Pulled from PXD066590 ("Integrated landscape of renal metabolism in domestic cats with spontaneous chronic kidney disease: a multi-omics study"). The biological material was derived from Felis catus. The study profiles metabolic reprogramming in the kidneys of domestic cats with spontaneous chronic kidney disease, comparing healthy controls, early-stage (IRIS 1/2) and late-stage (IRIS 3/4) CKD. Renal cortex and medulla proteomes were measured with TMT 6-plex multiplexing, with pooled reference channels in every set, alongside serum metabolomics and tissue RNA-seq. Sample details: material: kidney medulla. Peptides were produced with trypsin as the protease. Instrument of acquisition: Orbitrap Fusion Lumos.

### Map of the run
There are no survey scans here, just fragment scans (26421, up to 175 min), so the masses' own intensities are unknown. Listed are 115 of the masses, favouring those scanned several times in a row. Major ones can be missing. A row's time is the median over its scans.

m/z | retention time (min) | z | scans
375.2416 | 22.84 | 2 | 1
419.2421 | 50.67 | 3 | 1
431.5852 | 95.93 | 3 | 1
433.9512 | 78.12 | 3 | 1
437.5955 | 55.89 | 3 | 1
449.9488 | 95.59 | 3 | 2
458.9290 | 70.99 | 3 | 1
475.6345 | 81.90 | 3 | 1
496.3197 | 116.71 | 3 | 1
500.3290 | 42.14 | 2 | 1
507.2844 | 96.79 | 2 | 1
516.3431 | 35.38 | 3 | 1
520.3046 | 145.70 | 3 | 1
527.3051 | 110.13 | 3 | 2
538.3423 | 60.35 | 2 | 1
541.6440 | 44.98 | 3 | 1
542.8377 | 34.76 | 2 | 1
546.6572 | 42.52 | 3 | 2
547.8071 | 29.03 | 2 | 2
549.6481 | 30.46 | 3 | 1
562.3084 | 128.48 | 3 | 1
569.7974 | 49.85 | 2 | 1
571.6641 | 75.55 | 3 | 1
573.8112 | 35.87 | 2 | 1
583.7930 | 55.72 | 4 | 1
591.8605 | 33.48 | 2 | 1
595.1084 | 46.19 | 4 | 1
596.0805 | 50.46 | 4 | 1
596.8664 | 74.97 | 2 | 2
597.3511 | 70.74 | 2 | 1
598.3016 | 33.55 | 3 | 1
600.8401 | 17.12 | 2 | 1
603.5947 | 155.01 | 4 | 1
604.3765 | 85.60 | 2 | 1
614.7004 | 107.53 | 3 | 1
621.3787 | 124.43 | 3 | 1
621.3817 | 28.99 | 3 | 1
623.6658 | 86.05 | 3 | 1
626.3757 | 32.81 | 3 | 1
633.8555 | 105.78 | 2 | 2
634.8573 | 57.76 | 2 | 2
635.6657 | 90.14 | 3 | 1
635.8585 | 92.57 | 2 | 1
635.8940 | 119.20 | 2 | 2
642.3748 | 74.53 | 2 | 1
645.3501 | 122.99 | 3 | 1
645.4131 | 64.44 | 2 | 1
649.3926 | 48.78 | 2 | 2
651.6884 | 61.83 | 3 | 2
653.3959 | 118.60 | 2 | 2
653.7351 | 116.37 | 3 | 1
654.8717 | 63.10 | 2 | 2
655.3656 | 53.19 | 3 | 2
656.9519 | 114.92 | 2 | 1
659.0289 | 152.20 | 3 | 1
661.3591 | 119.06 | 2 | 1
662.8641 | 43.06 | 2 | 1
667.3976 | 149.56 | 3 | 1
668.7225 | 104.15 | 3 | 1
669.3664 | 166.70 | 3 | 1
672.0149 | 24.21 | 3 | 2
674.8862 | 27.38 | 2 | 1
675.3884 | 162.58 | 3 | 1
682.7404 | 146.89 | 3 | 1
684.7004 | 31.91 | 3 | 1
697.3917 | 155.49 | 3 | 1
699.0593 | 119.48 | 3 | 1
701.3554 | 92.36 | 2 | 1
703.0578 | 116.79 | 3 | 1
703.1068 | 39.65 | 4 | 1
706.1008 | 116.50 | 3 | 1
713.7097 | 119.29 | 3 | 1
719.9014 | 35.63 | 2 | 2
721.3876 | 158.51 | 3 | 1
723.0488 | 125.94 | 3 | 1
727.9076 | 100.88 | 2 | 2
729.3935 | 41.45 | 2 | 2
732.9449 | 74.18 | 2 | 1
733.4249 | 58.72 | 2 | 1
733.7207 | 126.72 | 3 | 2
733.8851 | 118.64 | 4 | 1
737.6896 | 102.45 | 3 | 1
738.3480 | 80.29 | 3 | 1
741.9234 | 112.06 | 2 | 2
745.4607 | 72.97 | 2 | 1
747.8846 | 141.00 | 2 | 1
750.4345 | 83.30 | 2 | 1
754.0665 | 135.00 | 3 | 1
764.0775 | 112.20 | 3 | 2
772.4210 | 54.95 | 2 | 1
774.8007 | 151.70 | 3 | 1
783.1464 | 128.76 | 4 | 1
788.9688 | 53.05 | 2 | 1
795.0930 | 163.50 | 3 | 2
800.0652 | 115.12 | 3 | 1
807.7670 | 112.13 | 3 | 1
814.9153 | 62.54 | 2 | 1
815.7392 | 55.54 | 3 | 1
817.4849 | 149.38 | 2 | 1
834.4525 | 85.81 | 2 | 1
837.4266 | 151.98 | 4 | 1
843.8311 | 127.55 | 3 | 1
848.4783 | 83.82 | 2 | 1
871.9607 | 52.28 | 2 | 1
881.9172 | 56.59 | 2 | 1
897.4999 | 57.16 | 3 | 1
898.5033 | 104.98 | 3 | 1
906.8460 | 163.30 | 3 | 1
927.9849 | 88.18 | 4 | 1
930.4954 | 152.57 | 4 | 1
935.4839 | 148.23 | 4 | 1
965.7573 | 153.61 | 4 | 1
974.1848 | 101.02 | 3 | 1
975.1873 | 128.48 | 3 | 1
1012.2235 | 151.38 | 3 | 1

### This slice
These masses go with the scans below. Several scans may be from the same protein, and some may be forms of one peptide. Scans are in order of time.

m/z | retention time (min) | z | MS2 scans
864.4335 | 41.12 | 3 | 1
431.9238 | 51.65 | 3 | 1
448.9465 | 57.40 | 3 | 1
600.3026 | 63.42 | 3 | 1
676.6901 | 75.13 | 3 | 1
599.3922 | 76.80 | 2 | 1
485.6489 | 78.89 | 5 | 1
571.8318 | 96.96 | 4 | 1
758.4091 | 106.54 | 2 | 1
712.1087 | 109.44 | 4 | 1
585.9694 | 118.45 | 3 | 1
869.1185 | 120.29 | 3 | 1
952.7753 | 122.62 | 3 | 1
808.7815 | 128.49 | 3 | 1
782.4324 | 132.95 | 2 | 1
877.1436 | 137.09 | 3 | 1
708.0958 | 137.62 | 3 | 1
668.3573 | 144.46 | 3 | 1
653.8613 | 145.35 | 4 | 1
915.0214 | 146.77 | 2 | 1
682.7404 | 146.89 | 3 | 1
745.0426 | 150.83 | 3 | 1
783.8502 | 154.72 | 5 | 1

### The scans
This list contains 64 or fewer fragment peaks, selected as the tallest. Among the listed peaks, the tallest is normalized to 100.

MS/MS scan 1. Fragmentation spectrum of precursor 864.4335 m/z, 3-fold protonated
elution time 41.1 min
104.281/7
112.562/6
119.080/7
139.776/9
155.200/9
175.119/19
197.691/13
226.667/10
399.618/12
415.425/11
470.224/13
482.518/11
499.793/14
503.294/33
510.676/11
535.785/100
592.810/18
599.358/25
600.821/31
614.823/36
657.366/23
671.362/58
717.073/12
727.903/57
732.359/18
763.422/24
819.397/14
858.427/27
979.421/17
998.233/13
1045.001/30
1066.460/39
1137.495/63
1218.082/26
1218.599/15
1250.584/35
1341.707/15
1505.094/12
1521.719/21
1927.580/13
Plausible peptides:
  (+229.16)-MVRPNQDGTLIASC(+57.02)SNDQTVR - confident, 99%
Annotation: 175.119 (y(1)), 503.294 (y(4)), 535.785 (b(7)(2+)), 599.358 (b(3)-17), 614.823 (b(9)(2+)), 671.362 (b(10)(2+)), 727.903 (b(11)(2+)), 732.359 (y(6)), 763.422 (b(12)(2+)), 819.397 (y(7)), 858.427 (parent-18(3+)), 979.421 (y(8)), 1045.001 (b(17)(2+)), 1066.460 (y(9)), 1137.495 (y(10)), 1250.584 (y(11)), 1341.707 (b(10)), 1521.719 (y(14))

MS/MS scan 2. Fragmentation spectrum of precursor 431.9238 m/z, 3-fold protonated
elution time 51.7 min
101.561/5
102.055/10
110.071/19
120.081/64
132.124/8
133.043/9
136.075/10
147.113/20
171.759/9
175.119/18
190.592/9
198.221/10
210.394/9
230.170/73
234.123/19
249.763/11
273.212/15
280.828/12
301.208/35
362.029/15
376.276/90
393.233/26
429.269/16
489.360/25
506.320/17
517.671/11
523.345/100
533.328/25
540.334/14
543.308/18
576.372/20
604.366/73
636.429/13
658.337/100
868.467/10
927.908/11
Plausible peptides:
  (+229.16)-AQNDLFK(+229.16) - confident, 99%
Annotation: 120.081 (immonium F), 230.170 (whole tag), 273.212 (a(1)), 301.208 (b(1)), 376.276 (y(1)), 429.269 (b(2)), 506.320 (y(2)-17), 523.345 (y(2)), 543.308 (b(3)), 636.429 (y(3)), 658.337 (b(4))

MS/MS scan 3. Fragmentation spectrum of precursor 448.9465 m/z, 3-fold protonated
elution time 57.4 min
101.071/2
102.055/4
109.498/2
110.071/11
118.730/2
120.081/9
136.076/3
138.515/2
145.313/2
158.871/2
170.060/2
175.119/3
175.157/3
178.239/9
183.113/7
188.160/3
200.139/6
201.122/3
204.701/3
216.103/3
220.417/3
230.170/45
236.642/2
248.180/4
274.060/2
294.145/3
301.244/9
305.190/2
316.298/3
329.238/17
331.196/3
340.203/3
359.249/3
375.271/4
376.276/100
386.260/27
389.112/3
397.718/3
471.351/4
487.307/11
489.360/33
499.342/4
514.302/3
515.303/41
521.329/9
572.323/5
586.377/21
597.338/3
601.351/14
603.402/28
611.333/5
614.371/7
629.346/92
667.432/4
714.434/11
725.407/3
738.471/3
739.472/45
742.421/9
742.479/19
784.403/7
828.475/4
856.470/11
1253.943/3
Plausible peptides:
  (+229.16)-VGENLNIK(+229.16) - confident, 99%
Annotation: 102.055 (immonium E), 230.170 (whole tag), 301.244 (a(1)), 329.238 (b(1)), 359.249 (y(1)-17), 376.276 (y(1)), 386.260 (b(2)), 471.351 (y(2)-18), 487.307 (a(3)), 489.360 (y(2)), 515.303 (b(3)), 586.377 (y(3)-17), 601.351 (a(4)), 603.402 (y(3)), 611.333 (b(4)-18), 629.346 (b(4)), 725.407 (b(5)-17), 828.475 (a(6)), 856.470 (b(6))

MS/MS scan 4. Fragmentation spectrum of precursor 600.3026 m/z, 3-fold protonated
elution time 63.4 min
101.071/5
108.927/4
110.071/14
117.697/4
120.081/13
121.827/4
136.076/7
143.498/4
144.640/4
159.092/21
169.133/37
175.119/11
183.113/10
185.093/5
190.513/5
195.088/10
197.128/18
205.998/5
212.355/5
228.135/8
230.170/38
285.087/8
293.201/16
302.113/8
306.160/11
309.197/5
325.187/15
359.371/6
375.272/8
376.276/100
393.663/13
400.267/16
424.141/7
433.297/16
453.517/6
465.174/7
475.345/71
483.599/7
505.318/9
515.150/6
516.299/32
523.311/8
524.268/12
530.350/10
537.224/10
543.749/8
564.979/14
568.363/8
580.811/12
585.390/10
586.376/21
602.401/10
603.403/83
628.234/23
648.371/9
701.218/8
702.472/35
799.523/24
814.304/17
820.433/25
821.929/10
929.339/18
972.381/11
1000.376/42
Plausible peptides:
  GHC(+57.02)C(+57.02)LWDAPVQVK(+229.16) - confident, 99%
Annotation: 101.071 (immonium Q), 110.071 (immonium H), 159.092 (immonium W), 169.133 (internal-PV-28), 195.088 (b(2)), 197.128 (internal-PV), 228.135 (internal-VQ), 230.170 (whole tag), 302.113 (internal-WD), 325.187 (internal-PVQ), 376.276 (y(1)), 400.267 (y(5)(2+)), 465.174 (b(7)(2+)), 475.345 (y(2)), 515.150 (b(4)), 585.390 (y(3)-18), 586.376 (y(3)-17), 603.403 (y(3)), 628.234 (b(5)), 702.472 (y(4)), 799.523 (y(5)), 929.339 (b(7)), 972.381 (a(8)), 1000.376 (b(8))

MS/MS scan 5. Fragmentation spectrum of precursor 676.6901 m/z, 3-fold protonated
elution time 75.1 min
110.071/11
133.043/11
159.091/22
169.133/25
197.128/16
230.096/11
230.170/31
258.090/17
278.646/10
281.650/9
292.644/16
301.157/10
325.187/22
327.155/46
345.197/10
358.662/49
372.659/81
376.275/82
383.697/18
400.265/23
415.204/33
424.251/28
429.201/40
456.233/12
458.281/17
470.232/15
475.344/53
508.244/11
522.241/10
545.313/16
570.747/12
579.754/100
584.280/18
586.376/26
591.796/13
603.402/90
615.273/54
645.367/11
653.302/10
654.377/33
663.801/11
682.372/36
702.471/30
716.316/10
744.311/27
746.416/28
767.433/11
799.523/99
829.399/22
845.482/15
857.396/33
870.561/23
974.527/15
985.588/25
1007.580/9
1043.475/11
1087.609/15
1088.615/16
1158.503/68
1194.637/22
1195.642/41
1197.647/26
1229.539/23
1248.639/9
Compared with scan 4, this peptide measures about 229.16 Da heavier. Shared peaks include that scan's y(1), y(2), y(3), y(4), y(5) and y(5)(2+). Moved by the same mass, divided by the ion's charge: scan 4's b(2) to 424.251, b(4) to 744.311, b(5) to 857.396, b(7) to 1158.503, b(7)(2+) to 579.754.
Plausible peptides:
  (+229.16)-GHC(+57.02)C(+57.02)LWDAPVQVK(+229.16) - confident, 99%
Annotation: 110.071 (immonium H), 133.043 (immonium C(cam)), 159.091 (immonium W), 169.133 (internal-PV-28), 197.128 (internal-PV), 230.170 (whole tag), 292.644 (b(3)(2+)), 325.187 (internal-PVQ), 372.659 (b(4)(2+)), 376.275 (y(1)), 400.265 (y(5)(2+)), 424.251 (b(2)), 429.201 (b(5)(2+)), 475.344 (y(2)), 522.241 (b(6)(2+)), 570.747 (b(7)-18(2+)), 579.754 (b(7)(2+)), 584.280 (b(3)), 586.376 (y(3)-17), 603.402 (y(3)), 615.273 (b(8)(2+)), 663.801 (b(9)(2+)), 702.471 (y(4)), 716.316 (a(4)), 744.311 (b(4)), 799.523 (y(5)), 829.399 (a(5)), 857.396 (b(5)), 870.561 (y(6)), 985.588 (y(7)), 1043.475 (b(6)), 1158.503 (b(7)), 1229.539 (b(8))

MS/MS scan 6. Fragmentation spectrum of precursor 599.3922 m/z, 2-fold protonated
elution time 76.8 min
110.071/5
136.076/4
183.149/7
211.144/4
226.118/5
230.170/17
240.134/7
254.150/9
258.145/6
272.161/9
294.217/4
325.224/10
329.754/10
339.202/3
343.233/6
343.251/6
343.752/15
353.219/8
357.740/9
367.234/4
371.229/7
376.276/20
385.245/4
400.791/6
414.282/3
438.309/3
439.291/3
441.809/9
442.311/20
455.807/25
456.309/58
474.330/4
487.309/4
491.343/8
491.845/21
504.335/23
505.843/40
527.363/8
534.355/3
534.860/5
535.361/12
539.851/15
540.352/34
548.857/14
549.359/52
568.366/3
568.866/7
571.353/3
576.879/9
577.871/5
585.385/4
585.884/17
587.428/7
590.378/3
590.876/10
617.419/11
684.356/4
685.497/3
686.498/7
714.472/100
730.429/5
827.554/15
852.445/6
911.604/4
Plausible peptides:
  LGTVLPLQK(+229.16) - confident, 99%
Annotation: 230.170 (whole tag), 240.134 (internal-GTV-18), 254.150 (b(3)-18), 258.145 (internal-GTV), 272.161 (b(3)), 339.202 (internal-PLQ), 343.233 (a(4)), 353.219 (b(4)-18), 357.740 (y(4)(2+)), 371.229 (b(4)), 376.276 (y(1)), 414.282 (y(5)(2+)), 487.309 (y(2)-17), 504.335 (y(2)), 590.876 (parent-17(2+)), 617.419 (y(3)), 714.472 (y(4)), 827.554 (y(5))

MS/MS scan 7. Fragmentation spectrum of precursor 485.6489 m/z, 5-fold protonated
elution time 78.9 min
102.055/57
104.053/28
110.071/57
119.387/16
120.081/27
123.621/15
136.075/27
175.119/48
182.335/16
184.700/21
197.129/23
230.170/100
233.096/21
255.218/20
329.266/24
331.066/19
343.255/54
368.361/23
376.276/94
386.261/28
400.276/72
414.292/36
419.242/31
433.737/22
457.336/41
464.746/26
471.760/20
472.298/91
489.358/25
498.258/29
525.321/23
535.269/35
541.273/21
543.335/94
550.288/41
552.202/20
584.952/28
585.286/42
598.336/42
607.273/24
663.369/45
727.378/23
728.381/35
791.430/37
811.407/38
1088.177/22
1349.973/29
Plausible peptides:
  (+229.16)-LEAEMEAARHEHQLMLMR - confident, 99%
Annotation: 102.055 (immonium E), 104.053 (immonium M), 110.071 (immonium H), 175.119 (y(1)), 230.170 (whole tag), 343.255 (b(1)), 419.242 (y(3)), 464.746 (y(7)(2+)), 472.298 (b(2)), 498.258 (y(12)(3+)), 525.321 (b(3)-18), 541.273 (y(13)(3+)), 543.335 (b(3)), 550.288 (y(4)), 584.952 (y(14)(3+)), 585.286 (y(14)(3+)+i), 663.369 (y(5)), 791.430 (y(6)), 811.407 (y(13)(2+))

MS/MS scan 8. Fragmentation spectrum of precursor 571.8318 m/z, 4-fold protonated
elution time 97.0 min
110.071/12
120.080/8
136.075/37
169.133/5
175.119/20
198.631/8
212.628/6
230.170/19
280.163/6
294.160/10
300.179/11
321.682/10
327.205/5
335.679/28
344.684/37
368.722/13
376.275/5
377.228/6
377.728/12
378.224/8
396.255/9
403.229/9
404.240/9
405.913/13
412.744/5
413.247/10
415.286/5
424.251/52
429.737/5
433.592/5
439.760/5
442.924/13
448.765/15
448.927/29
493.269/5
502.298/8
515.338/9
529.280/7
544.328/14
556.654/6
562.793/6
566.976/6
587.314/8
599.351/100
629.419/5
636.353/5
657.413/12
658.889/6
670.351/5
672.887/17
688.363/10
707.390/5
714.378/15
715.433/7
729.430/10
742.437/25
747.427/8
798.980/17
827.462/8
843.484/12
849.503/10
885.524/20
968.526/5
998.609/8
Plausible peptides:
  (+229.16)-GHYTIGK(+229.16)EIIDPVLDR - confident, 99%
Annotation: 110.071 (immonium H), 136.075 (immonium Y), 175.119 (y(1)), 212.628 (b(2)(2+)), 230.170 (whole tag), 294.160 (b(3)(2+)), 300.179 (y(5)(2+)), 335.679 (b(4)-18(2+)), 344.684 (b(4)(2+)), 396.255 (a(2)), 403.229 (y(3)), 405.913 (b(7)(3+)), 415.286 (internal-GK(+229.16)), 424.251 (b(2)), 429.737 (b(6)(2+)), 448.927 (b(8)(3+)), 502.298 (y(4)), 544.328 (internal-GK(+229.16)E), 587.314 (b(3)), 599.351 (y(5)), 629.419 (internal-TIGK(+229.16)), 657.413 (internal-IGK(+229.16)E), 670.351 (b(4)-18), 672.887 (b(8)(2+)), 688.363 (b(4)), 714.378 (y(6)), 729.430 (b(9)(2+)), 742.437 (y(11)(2+)), 798.980 (y(12)(2+)), 827.462 (y(7)), 843.484 (b(11)(2+)), 849.503 (y(13)(2+))

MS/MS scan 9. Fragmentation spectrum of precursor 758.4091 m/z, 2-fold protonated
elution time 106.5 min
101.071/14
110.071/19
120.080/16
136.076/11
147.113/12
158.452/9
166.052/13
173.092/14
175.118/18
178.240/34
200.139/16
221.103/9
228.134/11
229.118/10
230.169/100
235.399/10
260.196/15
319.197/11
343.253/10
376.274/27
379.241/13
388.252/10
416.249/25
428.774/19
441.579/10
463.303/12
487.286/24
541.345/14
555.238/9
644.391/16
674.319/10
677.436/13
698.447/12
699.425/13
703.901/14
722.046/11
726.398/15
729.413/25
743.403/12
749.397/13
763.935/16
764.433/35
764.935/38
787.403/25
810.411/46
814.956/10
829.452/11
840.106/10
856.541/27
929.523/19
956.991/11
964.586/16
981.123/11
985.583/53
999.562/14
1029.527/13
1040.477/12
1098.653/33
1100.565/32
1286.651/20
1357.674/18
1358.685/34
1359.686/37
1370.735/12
Plausible peptides:
  (+229.16)-WAIELSGPGGGSR - confident, 99%
Annotation: 175.118 (y(1)), 230.169 (whole tag), 388.252 (a(1)), 416.249 (b(1)), 487.286 (b(2)), 674.319 (y(8)), 729.413 (b(4)), 749.397 (parent-18(2+)), 787.403 (y(9)), 929.523 (b(6)), 1029.527 (y(11)), 1100.565 (y(12))

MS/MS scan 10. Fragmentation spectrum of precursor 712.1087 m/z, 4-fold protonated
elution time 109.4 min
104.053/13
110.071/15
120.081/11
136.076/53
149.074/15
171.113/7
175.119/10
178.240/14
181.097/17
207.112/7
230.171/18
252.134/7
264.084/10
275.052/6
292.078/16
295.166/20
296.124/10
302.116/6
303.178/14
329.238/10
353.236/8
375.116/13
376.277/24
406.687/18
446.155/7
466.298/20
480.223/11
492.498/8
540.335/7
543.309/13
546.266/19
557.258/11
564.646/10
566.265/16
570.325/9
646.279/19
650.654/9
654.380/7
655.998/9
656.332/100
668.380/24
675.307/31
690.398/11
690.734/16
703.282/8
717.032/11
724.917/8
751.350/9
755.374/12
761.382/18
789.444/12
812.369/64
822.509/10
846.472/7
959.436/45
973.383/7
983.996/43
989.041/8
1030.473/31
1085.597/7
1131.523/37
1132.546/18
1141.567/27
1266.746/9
Plausible peptides:
  (+229.16)-VHPGIQSHIHIENC(+57.02)DLSDPTAYL - fairly confident, 90%
Annotation: 110.071 (immonium H), 136.076 (immonium Y), 230.171 (whole tag), 295.166 (y(2)), 329.238 (b(1)), 466.298 (b(2)), 543.309 (b(8)(2+)), 564.646 (b(13)(3+)), 656.332 (b(15)(3+)), 668.380 (b(10)(2+)), 724.917 (b(11)(2+)), 761.382 (b(18)(3+)), 789.444 (b(12)(2+)), 846.472 (b(13)(2+)), 983.996 (b(15)(2+)), 1141.567 (b(18)(2+))

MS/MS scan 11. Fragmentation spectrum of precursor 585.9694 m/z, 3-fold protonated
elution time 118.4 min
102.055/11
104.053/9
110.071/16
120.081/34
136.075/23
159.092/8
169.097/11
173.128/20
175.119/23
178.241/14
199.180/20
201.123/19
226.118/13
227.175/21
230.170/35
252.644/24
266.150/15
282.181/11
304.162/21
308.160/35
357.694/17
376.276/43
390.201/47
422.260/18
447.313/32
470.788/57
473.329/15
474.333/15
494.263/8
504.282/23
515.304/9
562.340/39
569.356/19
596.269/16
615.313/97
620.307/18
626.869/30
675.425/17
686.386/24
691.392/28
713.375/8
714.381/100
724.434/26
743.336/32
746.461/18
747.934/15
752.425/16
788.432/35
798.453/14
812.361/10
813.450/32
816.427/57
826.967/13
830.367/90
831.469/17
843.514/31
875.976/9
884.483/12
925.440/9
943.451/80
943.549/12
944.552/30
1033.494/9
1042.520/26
Plausible peptides:
  (+229.16)-C(+57.02)PQVVISFYEER - confident, 99%
Annotation: 102.055 (immonium E), 120.081 (immonium F), 136.075 (immonium Y), 175.119 (y(1)), 230.170 (whole tag), 304.162 (y(2)), 390.201 (b(1)), 596.269 (y(4)), 615.313 (b(3)), 686.386 (a(4)), 714.381 (b(4)), 743.336 (y(5)), 812.361 (y(6)-18), 813.450 (b(5)), 830.367 (y(6)), 925.440 (y(7)-18), 943.451 (y(7)), 1042.520 (y(8))

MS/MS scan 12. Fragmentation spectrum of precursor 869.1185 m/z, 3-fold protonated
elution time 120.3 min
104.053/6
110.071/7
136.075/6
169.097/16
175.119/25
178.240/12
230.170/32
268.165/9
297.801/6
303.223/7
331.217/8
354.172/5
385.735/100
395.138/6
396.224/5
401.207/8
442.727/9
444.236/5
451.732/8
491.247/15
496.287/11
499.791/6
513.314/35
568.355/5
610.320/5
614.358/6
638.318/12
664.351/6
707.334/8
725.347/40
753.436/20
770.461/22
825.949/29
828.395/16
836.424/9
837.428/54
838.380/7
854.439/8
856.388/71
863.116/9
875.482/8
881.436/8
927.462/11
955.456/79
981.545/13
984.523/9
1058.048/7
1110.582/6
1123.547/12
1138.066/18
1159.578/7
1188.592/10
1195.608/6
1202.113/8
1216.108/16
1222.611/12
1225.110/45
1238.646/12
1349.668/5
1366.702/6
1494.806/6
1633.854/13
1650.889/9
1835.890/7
Plausible peptides:
  (+229.16)-TC(+57.02)FSMVPAVQQELDTRPQLR - confident, 99%
Annotation: 104.053 (immonium M), 169.097 (internal-PA), 175.119 (y(1)), 230.170 (whole tag), 268.165 (internal-VPA), 303.223 (a(1)), 331.217 (b(1)), 385.735 (y(6)(2+)), 395.138 (internal-C(+57.02)FS), 396.224 (internal-PAVQ), 491.247 (b(2)), 496.287 (y(4)-17), 499.791 (y(8)(2+)), 513.314 (y(4)), 610.320 (a(3)), 638.318 (b(3)), 707.334 (b(4)-18), 725.347 (b(4)), 753.436 (y(6)-17), 770.461 (y(6)), 825.949 (y(14)(2+)), 828.395 (a(5)), 838.380 (b(5)-18), 856.388 (b(5)), 863.116 (parent-18(3+)), 875.482 (y(15)(2+)), 927.462 (a(6)), 955.456 (b(6)), 981.545 (y(8)-17), 984.523 (y(17)(2+)), 1058.048 (y(18)(2+)), 1110.582 (y(9)-17), 1123.547 (b(8)), 1138.066 (y(19)(2+)), 1159.578 (b(18)(2+)), 1216.108 (b(19)(2+)), 1222.611 (b(9)), 1238.646 (y(10)-17), 1366.702 (y(11)-17), 1633.854 (y(14)-17), 1650.889 (y(14)), 1835.890 (b(14))

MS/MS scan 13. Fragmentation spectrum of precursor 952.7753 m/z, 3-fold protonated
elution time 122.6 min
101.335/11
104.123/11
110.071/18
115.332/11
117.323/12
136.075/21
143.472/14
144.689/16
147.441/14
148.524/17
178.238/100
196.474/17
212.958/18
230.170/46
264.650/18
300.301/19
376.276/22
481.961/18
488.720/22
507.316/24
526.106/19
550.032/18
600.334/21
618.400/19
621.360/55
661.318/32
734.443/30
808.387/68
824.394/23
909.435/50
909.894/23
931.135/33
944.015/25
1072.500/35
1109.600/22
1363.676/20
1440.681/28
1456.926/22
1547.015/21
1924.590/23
Plausible peptides:
  (+229.16)-AC(+57.02)EAFTYTGC(+57.02)GGNENNFINMK(+229.16) - fairly confident, 90%
Annotation: 136.075 (immonium Y), 230.170 (whole tag), 376.276 (y(1)), 507.316 (y(2)), 621.360 (y(3)), 661.318 (b(4)), 734.443 (y(4)), 808.387 (b(5)), 909.435 (b(6)), 1072.500 (b(7)), 1109.600 (y(7))

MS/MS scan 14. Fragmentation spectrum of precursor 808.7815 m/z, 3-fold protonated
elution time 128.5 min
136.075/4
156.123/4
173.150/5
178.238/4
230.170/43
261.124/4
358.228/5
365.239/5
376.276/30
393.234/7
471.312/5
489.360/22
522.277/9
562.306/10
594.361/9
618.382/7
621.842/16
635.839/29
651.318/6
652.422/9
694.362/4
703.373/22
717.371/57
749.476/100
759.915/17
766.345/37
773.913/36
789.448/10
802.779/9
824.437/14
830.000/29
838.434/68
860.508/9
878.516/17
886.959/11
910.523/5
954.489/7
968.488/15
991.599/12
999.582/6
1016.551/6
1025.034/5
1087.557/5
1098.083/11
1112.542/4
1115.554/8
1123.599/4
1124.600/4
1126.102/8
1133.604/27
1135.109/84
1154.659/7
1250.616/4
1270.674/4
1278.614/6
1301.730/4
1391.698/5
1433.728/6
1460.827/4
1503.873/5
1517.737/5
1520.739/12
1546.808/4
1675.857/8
Plausible peptides: no peptide assigned

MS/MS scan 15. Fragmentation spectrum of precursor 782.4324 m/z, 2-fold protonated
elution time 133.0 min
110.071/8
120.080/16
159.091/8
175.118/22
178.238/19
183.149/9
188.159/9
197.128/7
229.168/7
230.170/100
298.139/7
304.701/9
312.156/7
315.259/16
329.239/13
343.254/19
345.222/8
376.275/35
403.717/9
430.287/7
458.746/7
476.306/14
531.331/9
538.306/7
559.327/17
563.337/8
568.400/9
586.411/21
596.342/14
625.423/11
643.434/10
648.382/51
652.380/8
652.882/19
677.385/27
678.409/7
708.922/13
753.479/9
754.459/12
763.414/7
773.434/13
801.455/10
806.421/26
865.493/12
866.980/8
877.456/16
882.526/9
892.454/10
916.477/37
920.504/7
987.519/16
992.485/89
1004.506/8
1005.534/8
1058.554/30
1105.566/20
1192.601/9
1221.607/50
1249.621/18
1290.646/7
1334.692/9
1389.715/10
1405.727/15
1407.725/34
Plausible peptides:
  (+229.16)-ISEIEDAAFLAR - confident, 99%
Annotation: 120.080 (immonium F), 175.118 (y(1)), 230.170 (whole tag), 315.259 (a(1)), 343.254 (b(1)), 430.287 (b(2)), 531.331 (a(3)), 559.327 (b(3)), 648.382 (y(6)), 763.414 (y(7)), 773.434 (parent-18(2+)), 801.455 (b(5)), 892.454 (y(8)), 916.477 (b(6)), 987.519 (b(7)), 1005.534 (y(9)), 1058.554 (b(8)), 1221.607 (y(11))

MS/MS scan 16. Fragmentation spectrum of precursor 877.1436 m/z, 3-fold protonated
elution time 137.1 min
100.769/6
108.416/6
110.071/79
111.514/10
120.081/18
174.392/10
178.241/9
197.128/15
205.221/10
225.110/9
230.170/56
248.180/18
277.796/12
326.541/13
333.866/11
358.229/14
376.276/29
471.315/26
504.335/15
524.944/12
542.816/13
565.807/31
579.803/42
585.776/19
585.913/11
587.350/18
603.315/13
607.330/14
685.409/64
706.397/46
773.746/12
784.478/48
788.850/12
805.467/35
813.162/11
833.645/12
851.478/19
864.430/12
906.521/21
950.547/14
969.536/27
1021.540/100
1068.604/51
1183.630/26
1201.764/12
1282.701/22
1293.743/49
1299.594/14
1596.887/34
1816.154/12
Plausible peptides:
  (+229.16)-DVYVVTDHIPVFVTM(+15.99)YQK(+229.16) isolated at M+1 - fairly confident, 90%
Annotation: 110.071 (immonium H), 120.081 (immonium F), 230.170 (whole tag), 376.276 (y(1)), 504.335 (y(2)), 579.803 (b(8)(2+)), 607.330 (b(3)), 706.397 (b(4)), 805.467 (b(5)), 851.478 (y(5)-64), 906.521 (b(6)), 950.547 (y(6)-64), 1021.540 (b(7)), 1293.743 (y(9)-64)

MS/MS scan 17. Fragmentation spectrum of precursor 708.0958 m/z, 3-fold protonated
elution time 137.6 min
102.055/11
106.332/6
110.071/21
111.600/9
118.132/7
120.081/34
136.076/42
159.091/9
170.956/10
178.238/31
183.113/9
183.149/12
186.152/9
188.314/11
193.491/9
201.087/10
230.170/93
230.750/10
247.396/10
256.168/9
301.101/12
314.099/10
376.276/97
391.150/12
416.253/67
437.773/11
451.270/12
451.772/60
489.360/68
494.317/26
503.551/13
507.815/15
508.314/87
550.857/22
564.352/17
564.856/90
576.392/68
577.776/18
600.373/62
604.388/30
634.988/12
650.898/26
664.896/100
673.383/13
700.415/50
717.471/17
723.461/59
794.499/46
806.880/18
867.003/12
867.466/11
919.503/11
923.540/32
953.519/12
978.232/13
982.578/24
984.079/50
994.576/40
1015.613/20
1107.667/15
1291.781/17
Plausible peptides:
  (+229.16)-EK(+229.16)DALLAEAFSLK(+229.16) - confident, 99%
Annotation: 102.055 (immonium E), 120.081 (immonium F), 201.087 (internal-AE), 230.170 (whole tag), 376.276 (y(1)), 416.253 (b(3)(2+)), 451.772 (b(4)(2+)), 489.360 (y(2)), 508.314 (b(5)(2+)), 564.856 (b(6)(2+)), 576.392 (y(3)), 600.373 (b(7)(2+)), 664.896 (b(8)(2+)), 700.415 (b(9)(2+)), 723.461 (y(4)), 794.499 (y(5)), 923.540 (y(6)), 994.576 (y(7)), 1015.613 (b(5)), 1107.667 (y(8)), 1291.781 (y(10))

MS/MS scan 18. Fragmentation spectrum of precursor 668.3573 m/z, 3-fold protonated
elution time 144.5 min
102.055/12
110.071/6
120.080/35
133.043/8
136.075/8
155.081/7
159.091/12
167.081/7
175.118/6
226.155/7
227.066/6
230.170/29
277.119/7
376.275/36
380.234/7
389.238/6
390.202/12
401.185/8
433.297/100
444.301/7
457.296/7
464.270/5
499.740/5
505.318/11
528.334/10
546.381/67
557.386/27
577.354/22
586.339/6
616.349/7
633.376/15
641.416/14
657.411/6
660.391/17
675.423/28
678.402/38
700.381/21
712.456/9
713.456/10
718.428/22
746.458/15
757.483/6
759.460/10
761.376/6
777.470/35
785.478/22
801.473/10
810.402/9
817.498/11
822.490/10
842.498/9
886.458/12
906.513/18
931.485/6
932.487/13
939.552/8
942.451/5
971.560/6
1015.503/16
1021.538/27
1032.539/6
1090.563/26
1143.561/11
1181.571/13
Plausible peptides:
  (+229.16)-SFLTVEDC(+57.02)FELGK(+229.16) - confident, 99%
Annotation: 102.055 (immonium E), 120.080 (immonium F), 133.043 (immonium C(cam)), 230.170 (whole tag), 277.119 (internal-FE), 376.275 (y(1)), 390.202 (internal-FEL), 433.297 (y(2)), 464.270 (b(2)), 546.381 (y(3)), 577.354 (b(3)), 657.411 (y(4)-18), 660.391 (b(4)-18), 675.423 (y(4)), 678.402 (b(4)), 759.460 (b(5)-18), 777.470 (b(5)), 822.490 (y(5)), 906.513 (b(6)), 1021.538 (b(7)), 1181.571 (b(8))
Probable co-eluting peptide: (+229.16)-TLLPMPGVM(+15.99)VGDIGK(+229.16), 3+, precursor 668.05. Ions: 444.301 (b(2)), 557.386 (b(3)), 718.428 (y(5)), 785.478 (b(5)), 817.498 (y(6)), 939.552 (b(7))

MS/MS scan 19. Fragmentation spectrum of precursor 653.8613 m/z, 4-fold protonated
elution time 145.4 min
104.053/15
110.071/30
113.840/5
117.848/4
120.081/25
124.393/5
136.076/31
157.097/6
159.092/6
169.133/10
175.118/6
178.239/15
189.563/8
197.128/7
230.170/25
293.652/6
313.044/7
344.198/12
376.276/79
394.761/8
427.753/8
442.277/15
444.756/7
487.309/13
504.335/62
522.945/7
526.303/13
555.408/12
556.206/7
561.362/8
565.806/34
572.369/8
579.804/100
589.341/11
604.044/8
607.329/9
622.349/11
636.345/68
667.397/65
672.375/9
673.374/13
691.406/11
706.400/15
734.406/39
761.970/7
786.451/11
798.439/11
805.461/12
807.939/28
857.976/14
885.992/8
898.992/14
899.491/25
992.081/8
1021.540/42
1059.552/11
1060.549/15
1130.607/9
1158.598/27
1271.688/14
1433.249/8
Plausible peptides:
  (+229.16)-DVYVVTDHIPVFVTMYQK(+229.16) - confident, 99%
Annotation: 104.053 (immonium M), 110.071 (immonium H), 120.081 (immonium F), 136.076 (immonium Y), 169.133 (internal-PV-28), 197.128 (internal-PV), 230.170 (whole tag), 344.198 (internal-PVF), 376.276 (y(1)), 487.309 (y(2)-17), 504.335 (y(2)), 579.804 (b(8)(2+)), 607.329 (b(3)), 636.345 (b(9)(2+)), 667.397 (y(3)), 706.400 (b(4)), 734.406 (b(11)(2+)), 798.439 (y(4)), 805.461 (b(5)), 807.939 (b(12)(2+)), 898.992 (b(14)-18(2+)), 899.491 (y(5)), 1021.540 (b(7)), 1130.607 (a(8)), 1158.598 (b(8)), 1271.688 (b(9))

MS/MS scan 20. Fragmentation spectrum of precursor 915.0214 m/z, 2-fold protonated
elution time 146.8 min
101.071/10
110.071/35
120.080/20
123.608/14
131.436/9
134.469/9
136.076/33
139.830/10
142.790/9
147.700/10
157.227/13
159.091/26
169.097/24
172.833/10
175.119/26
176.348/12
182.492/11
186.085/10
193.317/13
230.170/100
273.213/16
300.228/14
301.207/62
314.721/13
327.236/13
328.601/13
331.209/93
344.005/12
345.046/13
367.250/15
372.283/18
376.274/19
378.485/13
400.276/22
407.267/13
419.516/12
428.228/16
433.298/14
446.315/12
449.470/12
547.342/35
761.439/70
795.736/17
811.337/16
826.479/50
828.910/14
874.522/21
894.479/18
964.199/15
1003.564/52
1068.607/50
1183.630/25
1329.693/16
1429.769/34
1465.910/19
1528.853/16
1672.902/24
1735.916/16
Plausible peptides:
  (+229.16)-AVFVDLEPAVIDGVR - confident, 99%
Annotation: 120.080 (immonium F), 169.097 (internal-PA), 175.119 (y(1)), 230.170 (whole tag), 273.213 (a(1)), 301.207 (b(1)), 331.209 (y(3)), 372.283 (a(2)), 400.276 (b(2)), 428.228 (y(4)-18), 547.342 (b(3)), 761.439 (b(5)), 826.479 (y(8)), 874.522 (b(6)), 1003.564 (b(7)), 1068.607 (y(10)), 1183.630 (y(11)), 1429.769 (y(13)), 1528.853 (y(14))

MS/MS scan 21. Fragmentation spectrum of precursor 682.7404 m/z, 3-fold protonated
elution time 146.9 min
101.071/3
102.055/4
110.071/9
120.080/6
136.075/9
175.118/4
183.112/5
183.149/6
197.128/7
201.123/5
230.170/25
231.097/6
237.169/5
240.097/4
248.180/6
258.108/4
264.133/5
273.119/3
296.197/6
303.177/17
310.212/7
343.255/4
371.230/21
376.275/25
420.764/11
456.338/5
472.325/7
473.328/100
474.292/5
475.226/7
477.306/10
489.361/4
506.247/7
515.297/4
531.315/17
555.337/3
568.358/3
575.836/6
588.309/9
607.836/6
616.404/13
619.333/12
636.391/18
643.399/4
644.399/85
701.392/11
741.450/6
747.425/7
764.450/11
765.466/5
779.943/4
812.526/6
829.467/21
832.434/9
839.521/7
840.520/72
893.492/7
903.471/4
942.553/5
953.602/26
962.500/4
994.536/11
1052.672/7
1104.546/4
Plausible peptides:
  (+229.16)-MLGIPVIVTEQYPK(+229.16) - confident, 99%
Annotation: 101.071 (immonium Q), 102.055 (immonium E), 136.075 (immonium Y), 183.112 (internal-VT-18), 197.128 (internal-PV), 201.123 (internal-VT), 230.170 (whole tag), 231.097 (internal-TE), 237.169 (y(2)(2+)), 240.097 (internal-EQ-18), 258.108 (internal-EQ), 310.212 (internal-IPV), 376.275 (y(1)), 473.328 (y(2)), 474.292 (b(2)), 531.315 (b(3)), 616.404 (a(4)), 636.391 (y(3)), 644.399 (b(4)), 741.450 (b(5)), 747.425 (y(4)-17), 764.450 (y(4)), 812.526 (a(6)), 840.520 (b(6)), 893.492 (y(5)), 953.602 (b(7)), 994.536 (y(6)), 1052.672 (b(8))

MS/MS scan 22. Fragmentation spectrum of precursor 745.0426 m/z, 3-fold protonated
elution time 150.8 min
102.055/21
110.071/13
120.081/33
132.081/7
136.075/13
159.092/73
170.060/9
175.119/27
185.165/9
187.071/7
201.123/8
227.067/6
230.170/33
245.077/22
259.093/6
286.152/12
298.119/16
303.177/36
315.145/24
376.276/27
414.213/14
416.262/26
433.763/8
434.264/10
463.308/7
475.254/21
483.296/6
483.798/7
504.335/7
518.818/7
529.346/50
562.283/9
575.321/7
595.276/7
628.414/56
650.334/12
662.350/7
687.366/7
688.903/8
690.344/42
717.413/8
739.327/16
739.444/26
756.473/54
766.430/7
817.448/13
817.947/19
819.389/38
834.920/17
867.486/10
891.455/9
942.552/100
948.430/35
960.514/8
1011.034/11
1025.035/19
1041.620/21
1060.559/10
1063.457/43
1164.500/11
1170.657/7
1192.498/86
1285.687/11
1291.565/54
Plausible peptides:
  (+229.16)-MNSQEEDEVWQVIIGAR - confident, 99%
Annotation: 102.055 (immonium E), 159.092 (immonium W), 175.119 (y(1)), 227.067 (internal-ED-18), 230.170 (whole tag), 245.077 (internal-ED), 259.093 (internal-EE), 286.152 (y(3)-17), 303.177 (y(3)), 315.145 (internal-WQ), 414.213 (internal-VWQ), 416.262 (y(4)), 475.254 (b(2)), 529.346 (y(5)), 562.283 (b(3)), 628.414 (y(6)), 662.350 (a(4)), 690.344 (b(4)), 739.444 (y(7)-17), 756.473 (y(7)), 819.389 (b(5)), 942.552 (y(8)), 948.430 (b(6)), 1041.620 (y(9)), 1063.457 (b(7)), 1164.500 (a(8)), 1170.657 (y(10)), 1192.498 (b(8)), 1285.687 (y(11)), 1291.565 (b(9))

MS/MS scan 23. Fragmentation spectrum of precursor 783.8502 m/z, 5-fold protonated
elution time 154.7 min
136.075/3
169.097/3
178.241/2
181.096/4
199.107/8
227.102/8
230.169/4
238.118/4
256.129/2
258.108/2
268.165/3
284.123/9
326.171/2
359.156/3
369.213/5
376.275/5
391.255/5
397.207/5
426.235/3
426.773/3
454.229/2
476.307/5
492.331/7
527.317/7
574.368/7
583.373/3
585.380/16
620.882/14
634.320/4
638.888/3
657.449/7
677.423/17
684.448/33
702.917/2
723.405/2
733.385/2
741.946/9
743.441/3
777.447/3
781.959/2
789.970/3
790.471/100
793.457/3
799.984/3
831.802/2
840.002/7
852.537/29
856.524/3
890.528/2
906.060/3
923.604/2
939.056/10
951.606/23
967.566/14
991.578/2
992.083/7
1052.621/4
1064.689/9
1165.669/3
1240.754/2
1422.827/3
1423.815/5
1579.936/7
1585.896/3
Plausible peptides:
  (+229.16)-LLEVPAVLTEQYPEGLGPTVPELGAEGLRPLAK(+229.16) - confident, 99%
Annotation: 136.075 (immonium Y), 169.097 (internal-PA), 181.096 (internal-PT-18), 199.107 (internal-PT), 227.102 (internal-PE), 230.169 (whole tag), 238.118 (internal-GPT-18), 256.129 (internal-GPT), 258.108 (internal-EQ), 268.165 (internal-VPA), 284.123 (internal-PEG), 326.171 (internal-EVP), 359.156 (internal-TEQ), 369.213 (internal-LGPT), 376.275 (y(1)), 397.207 (internal-EVPA), 454.229 (internal-PEGLG), 492.331 (y(7)(2+)), 527.317 (y(13)(3+)), 585.380 (b(3)), 620.882 (y(10)(2+)), 657.449 (y(4)), 677.423 (y(11)(2+)), 684.448 (b(4)), 741.946 (y(12)(2+)), 777.447 (y(21)(3+)), 781.959 (y(13)-17(2+)), 790.471 (y(13)(2+)), 831.802 (y(22)(3+)), 840.002 (y(14)(2+)), 852.537 (b(6)), 890.528 (y(15)(2+)), 939.056 (y(16)(2+)), 951.606 (b(7)), 967.566 (y(17)(2+)), 1052.621 (y(19)(2+)), 1064.689 (b(8)), 1165.669 (y(21)(2+)), 1240.754 (y(10)), 1422.827 (b(11)), 1579.936 (y(13)), 1585.896 (b(12))

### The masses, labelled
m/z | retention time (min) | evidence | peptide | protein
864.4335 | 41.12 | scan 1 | (+229.16)-MVRPNQDGTLIASC(+57.02)SNDQTVR | PAFAH1B1
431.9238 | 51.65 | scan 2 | (+229.16)-AQNDLFK(+229.16) | ANPEP
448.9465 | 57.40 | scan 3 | (+229.16)-VGENLNIK(+229.16) | IDH1
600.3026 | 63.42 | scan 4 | GHC(+57.02)C(+57.02)LWDAPVQVK(+229.16) | UMOD
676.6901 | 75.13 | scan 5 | (+229.16)-GHC(+57.02)C(+57.02)LWDAPVQVK(+229.16) | UMOD
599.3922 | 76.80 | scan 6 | LGTVLPLQK(+229.16) | LECT2
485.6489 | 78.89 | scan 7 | (+229.16)-LEAEMEAARHEHQLMLMR | PSPC1
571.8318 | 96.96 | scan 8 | (+229.16)-GHYTIGK(+229.16)EIIDPVLDR | TUBA4A
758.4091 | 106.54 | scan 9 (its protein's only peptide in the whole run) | (+229.16)-WAIELSGPGGGSR | EMC4 (rests on one peptide)
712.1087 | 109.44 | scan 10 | (+229.16)-VHPGIQSHIHIENC(+57.02)DLSDPTAYL | LECT2
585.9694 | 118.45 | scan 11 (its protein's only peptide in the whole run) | (+229.16)-C(+57.02)PQVVISFYEER | CBX1 (rests on one peptide)
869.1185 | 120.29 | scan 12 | (+229.16)-TC(+57.02)FSMVPAVQQELDTRPQLR | Isochorismatase domain containing 2 (A0ABI7ZZQ1)
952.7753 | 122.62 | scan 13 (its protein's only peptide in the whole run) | (+229.16)-AC(+57.02)EAFTYTGC(+57.02)GGNENNFINMK(+229.16) | TFPI2 (rests on one peptide)
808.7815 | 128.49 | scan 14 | unassigned | -
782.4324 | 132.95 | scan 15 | (+229.16)-ISEIEDAAFLAR | ERLIN2
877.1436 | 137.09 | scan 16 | (+229.16)-DVYVVTDHIPVFVTM(+15.99)YQK(+229.16) isolated at M+1 | GPNMB
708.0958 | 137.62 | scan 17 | (+229.16)-EK(+229.16)DALLAEAFSLK(+229.16) | MYO18A
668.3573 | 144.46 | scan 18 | (+229.16)-SFLTVEDC(+57.02)FELGK(+229.16) | P4HA1
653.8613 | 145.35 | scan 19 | (+229.16)-DVYVVTDHIPVFVTMYQK(+229.16) | GPNMB
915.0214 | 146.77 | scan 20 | (+229.16)-AVFVDLEPAVIDGVR | a variant or close relative of TUBA4A
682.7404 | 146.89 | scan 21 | (+229.16)-MLGIPVIVTEQYPK(+229.16) | ISOC1
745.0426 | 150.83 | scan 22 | (+229.16)-MNSQEEDEVWQVIIGAR | DIABLO
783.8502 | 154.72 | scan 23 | (+229.16)-LLEVPAVLTEQYPEGLGPTVPELGAEGLRPLAK(+229.16) | Isochorismatase domain containing 2 (A0ABI7ZZQ1)

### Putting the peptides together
- Scans 6 and 10: 2 peptides of M23ase beta-sheet core domain-containing protein (LECT2, A0ABI7Y7B8). These scans cover residues 120-151 of its 151 residues.
- Scans 8 and 20: 2 peptides of Tubulin alpha chain (TUBA4A, A0ABI8A487) or of its close relatives.
- Scans 12 and 23: 2 peptides of Isochorismatase domain containing 2 (A0ABI7ZZQ1). These scans cover residues 49-101 of its 441 residues.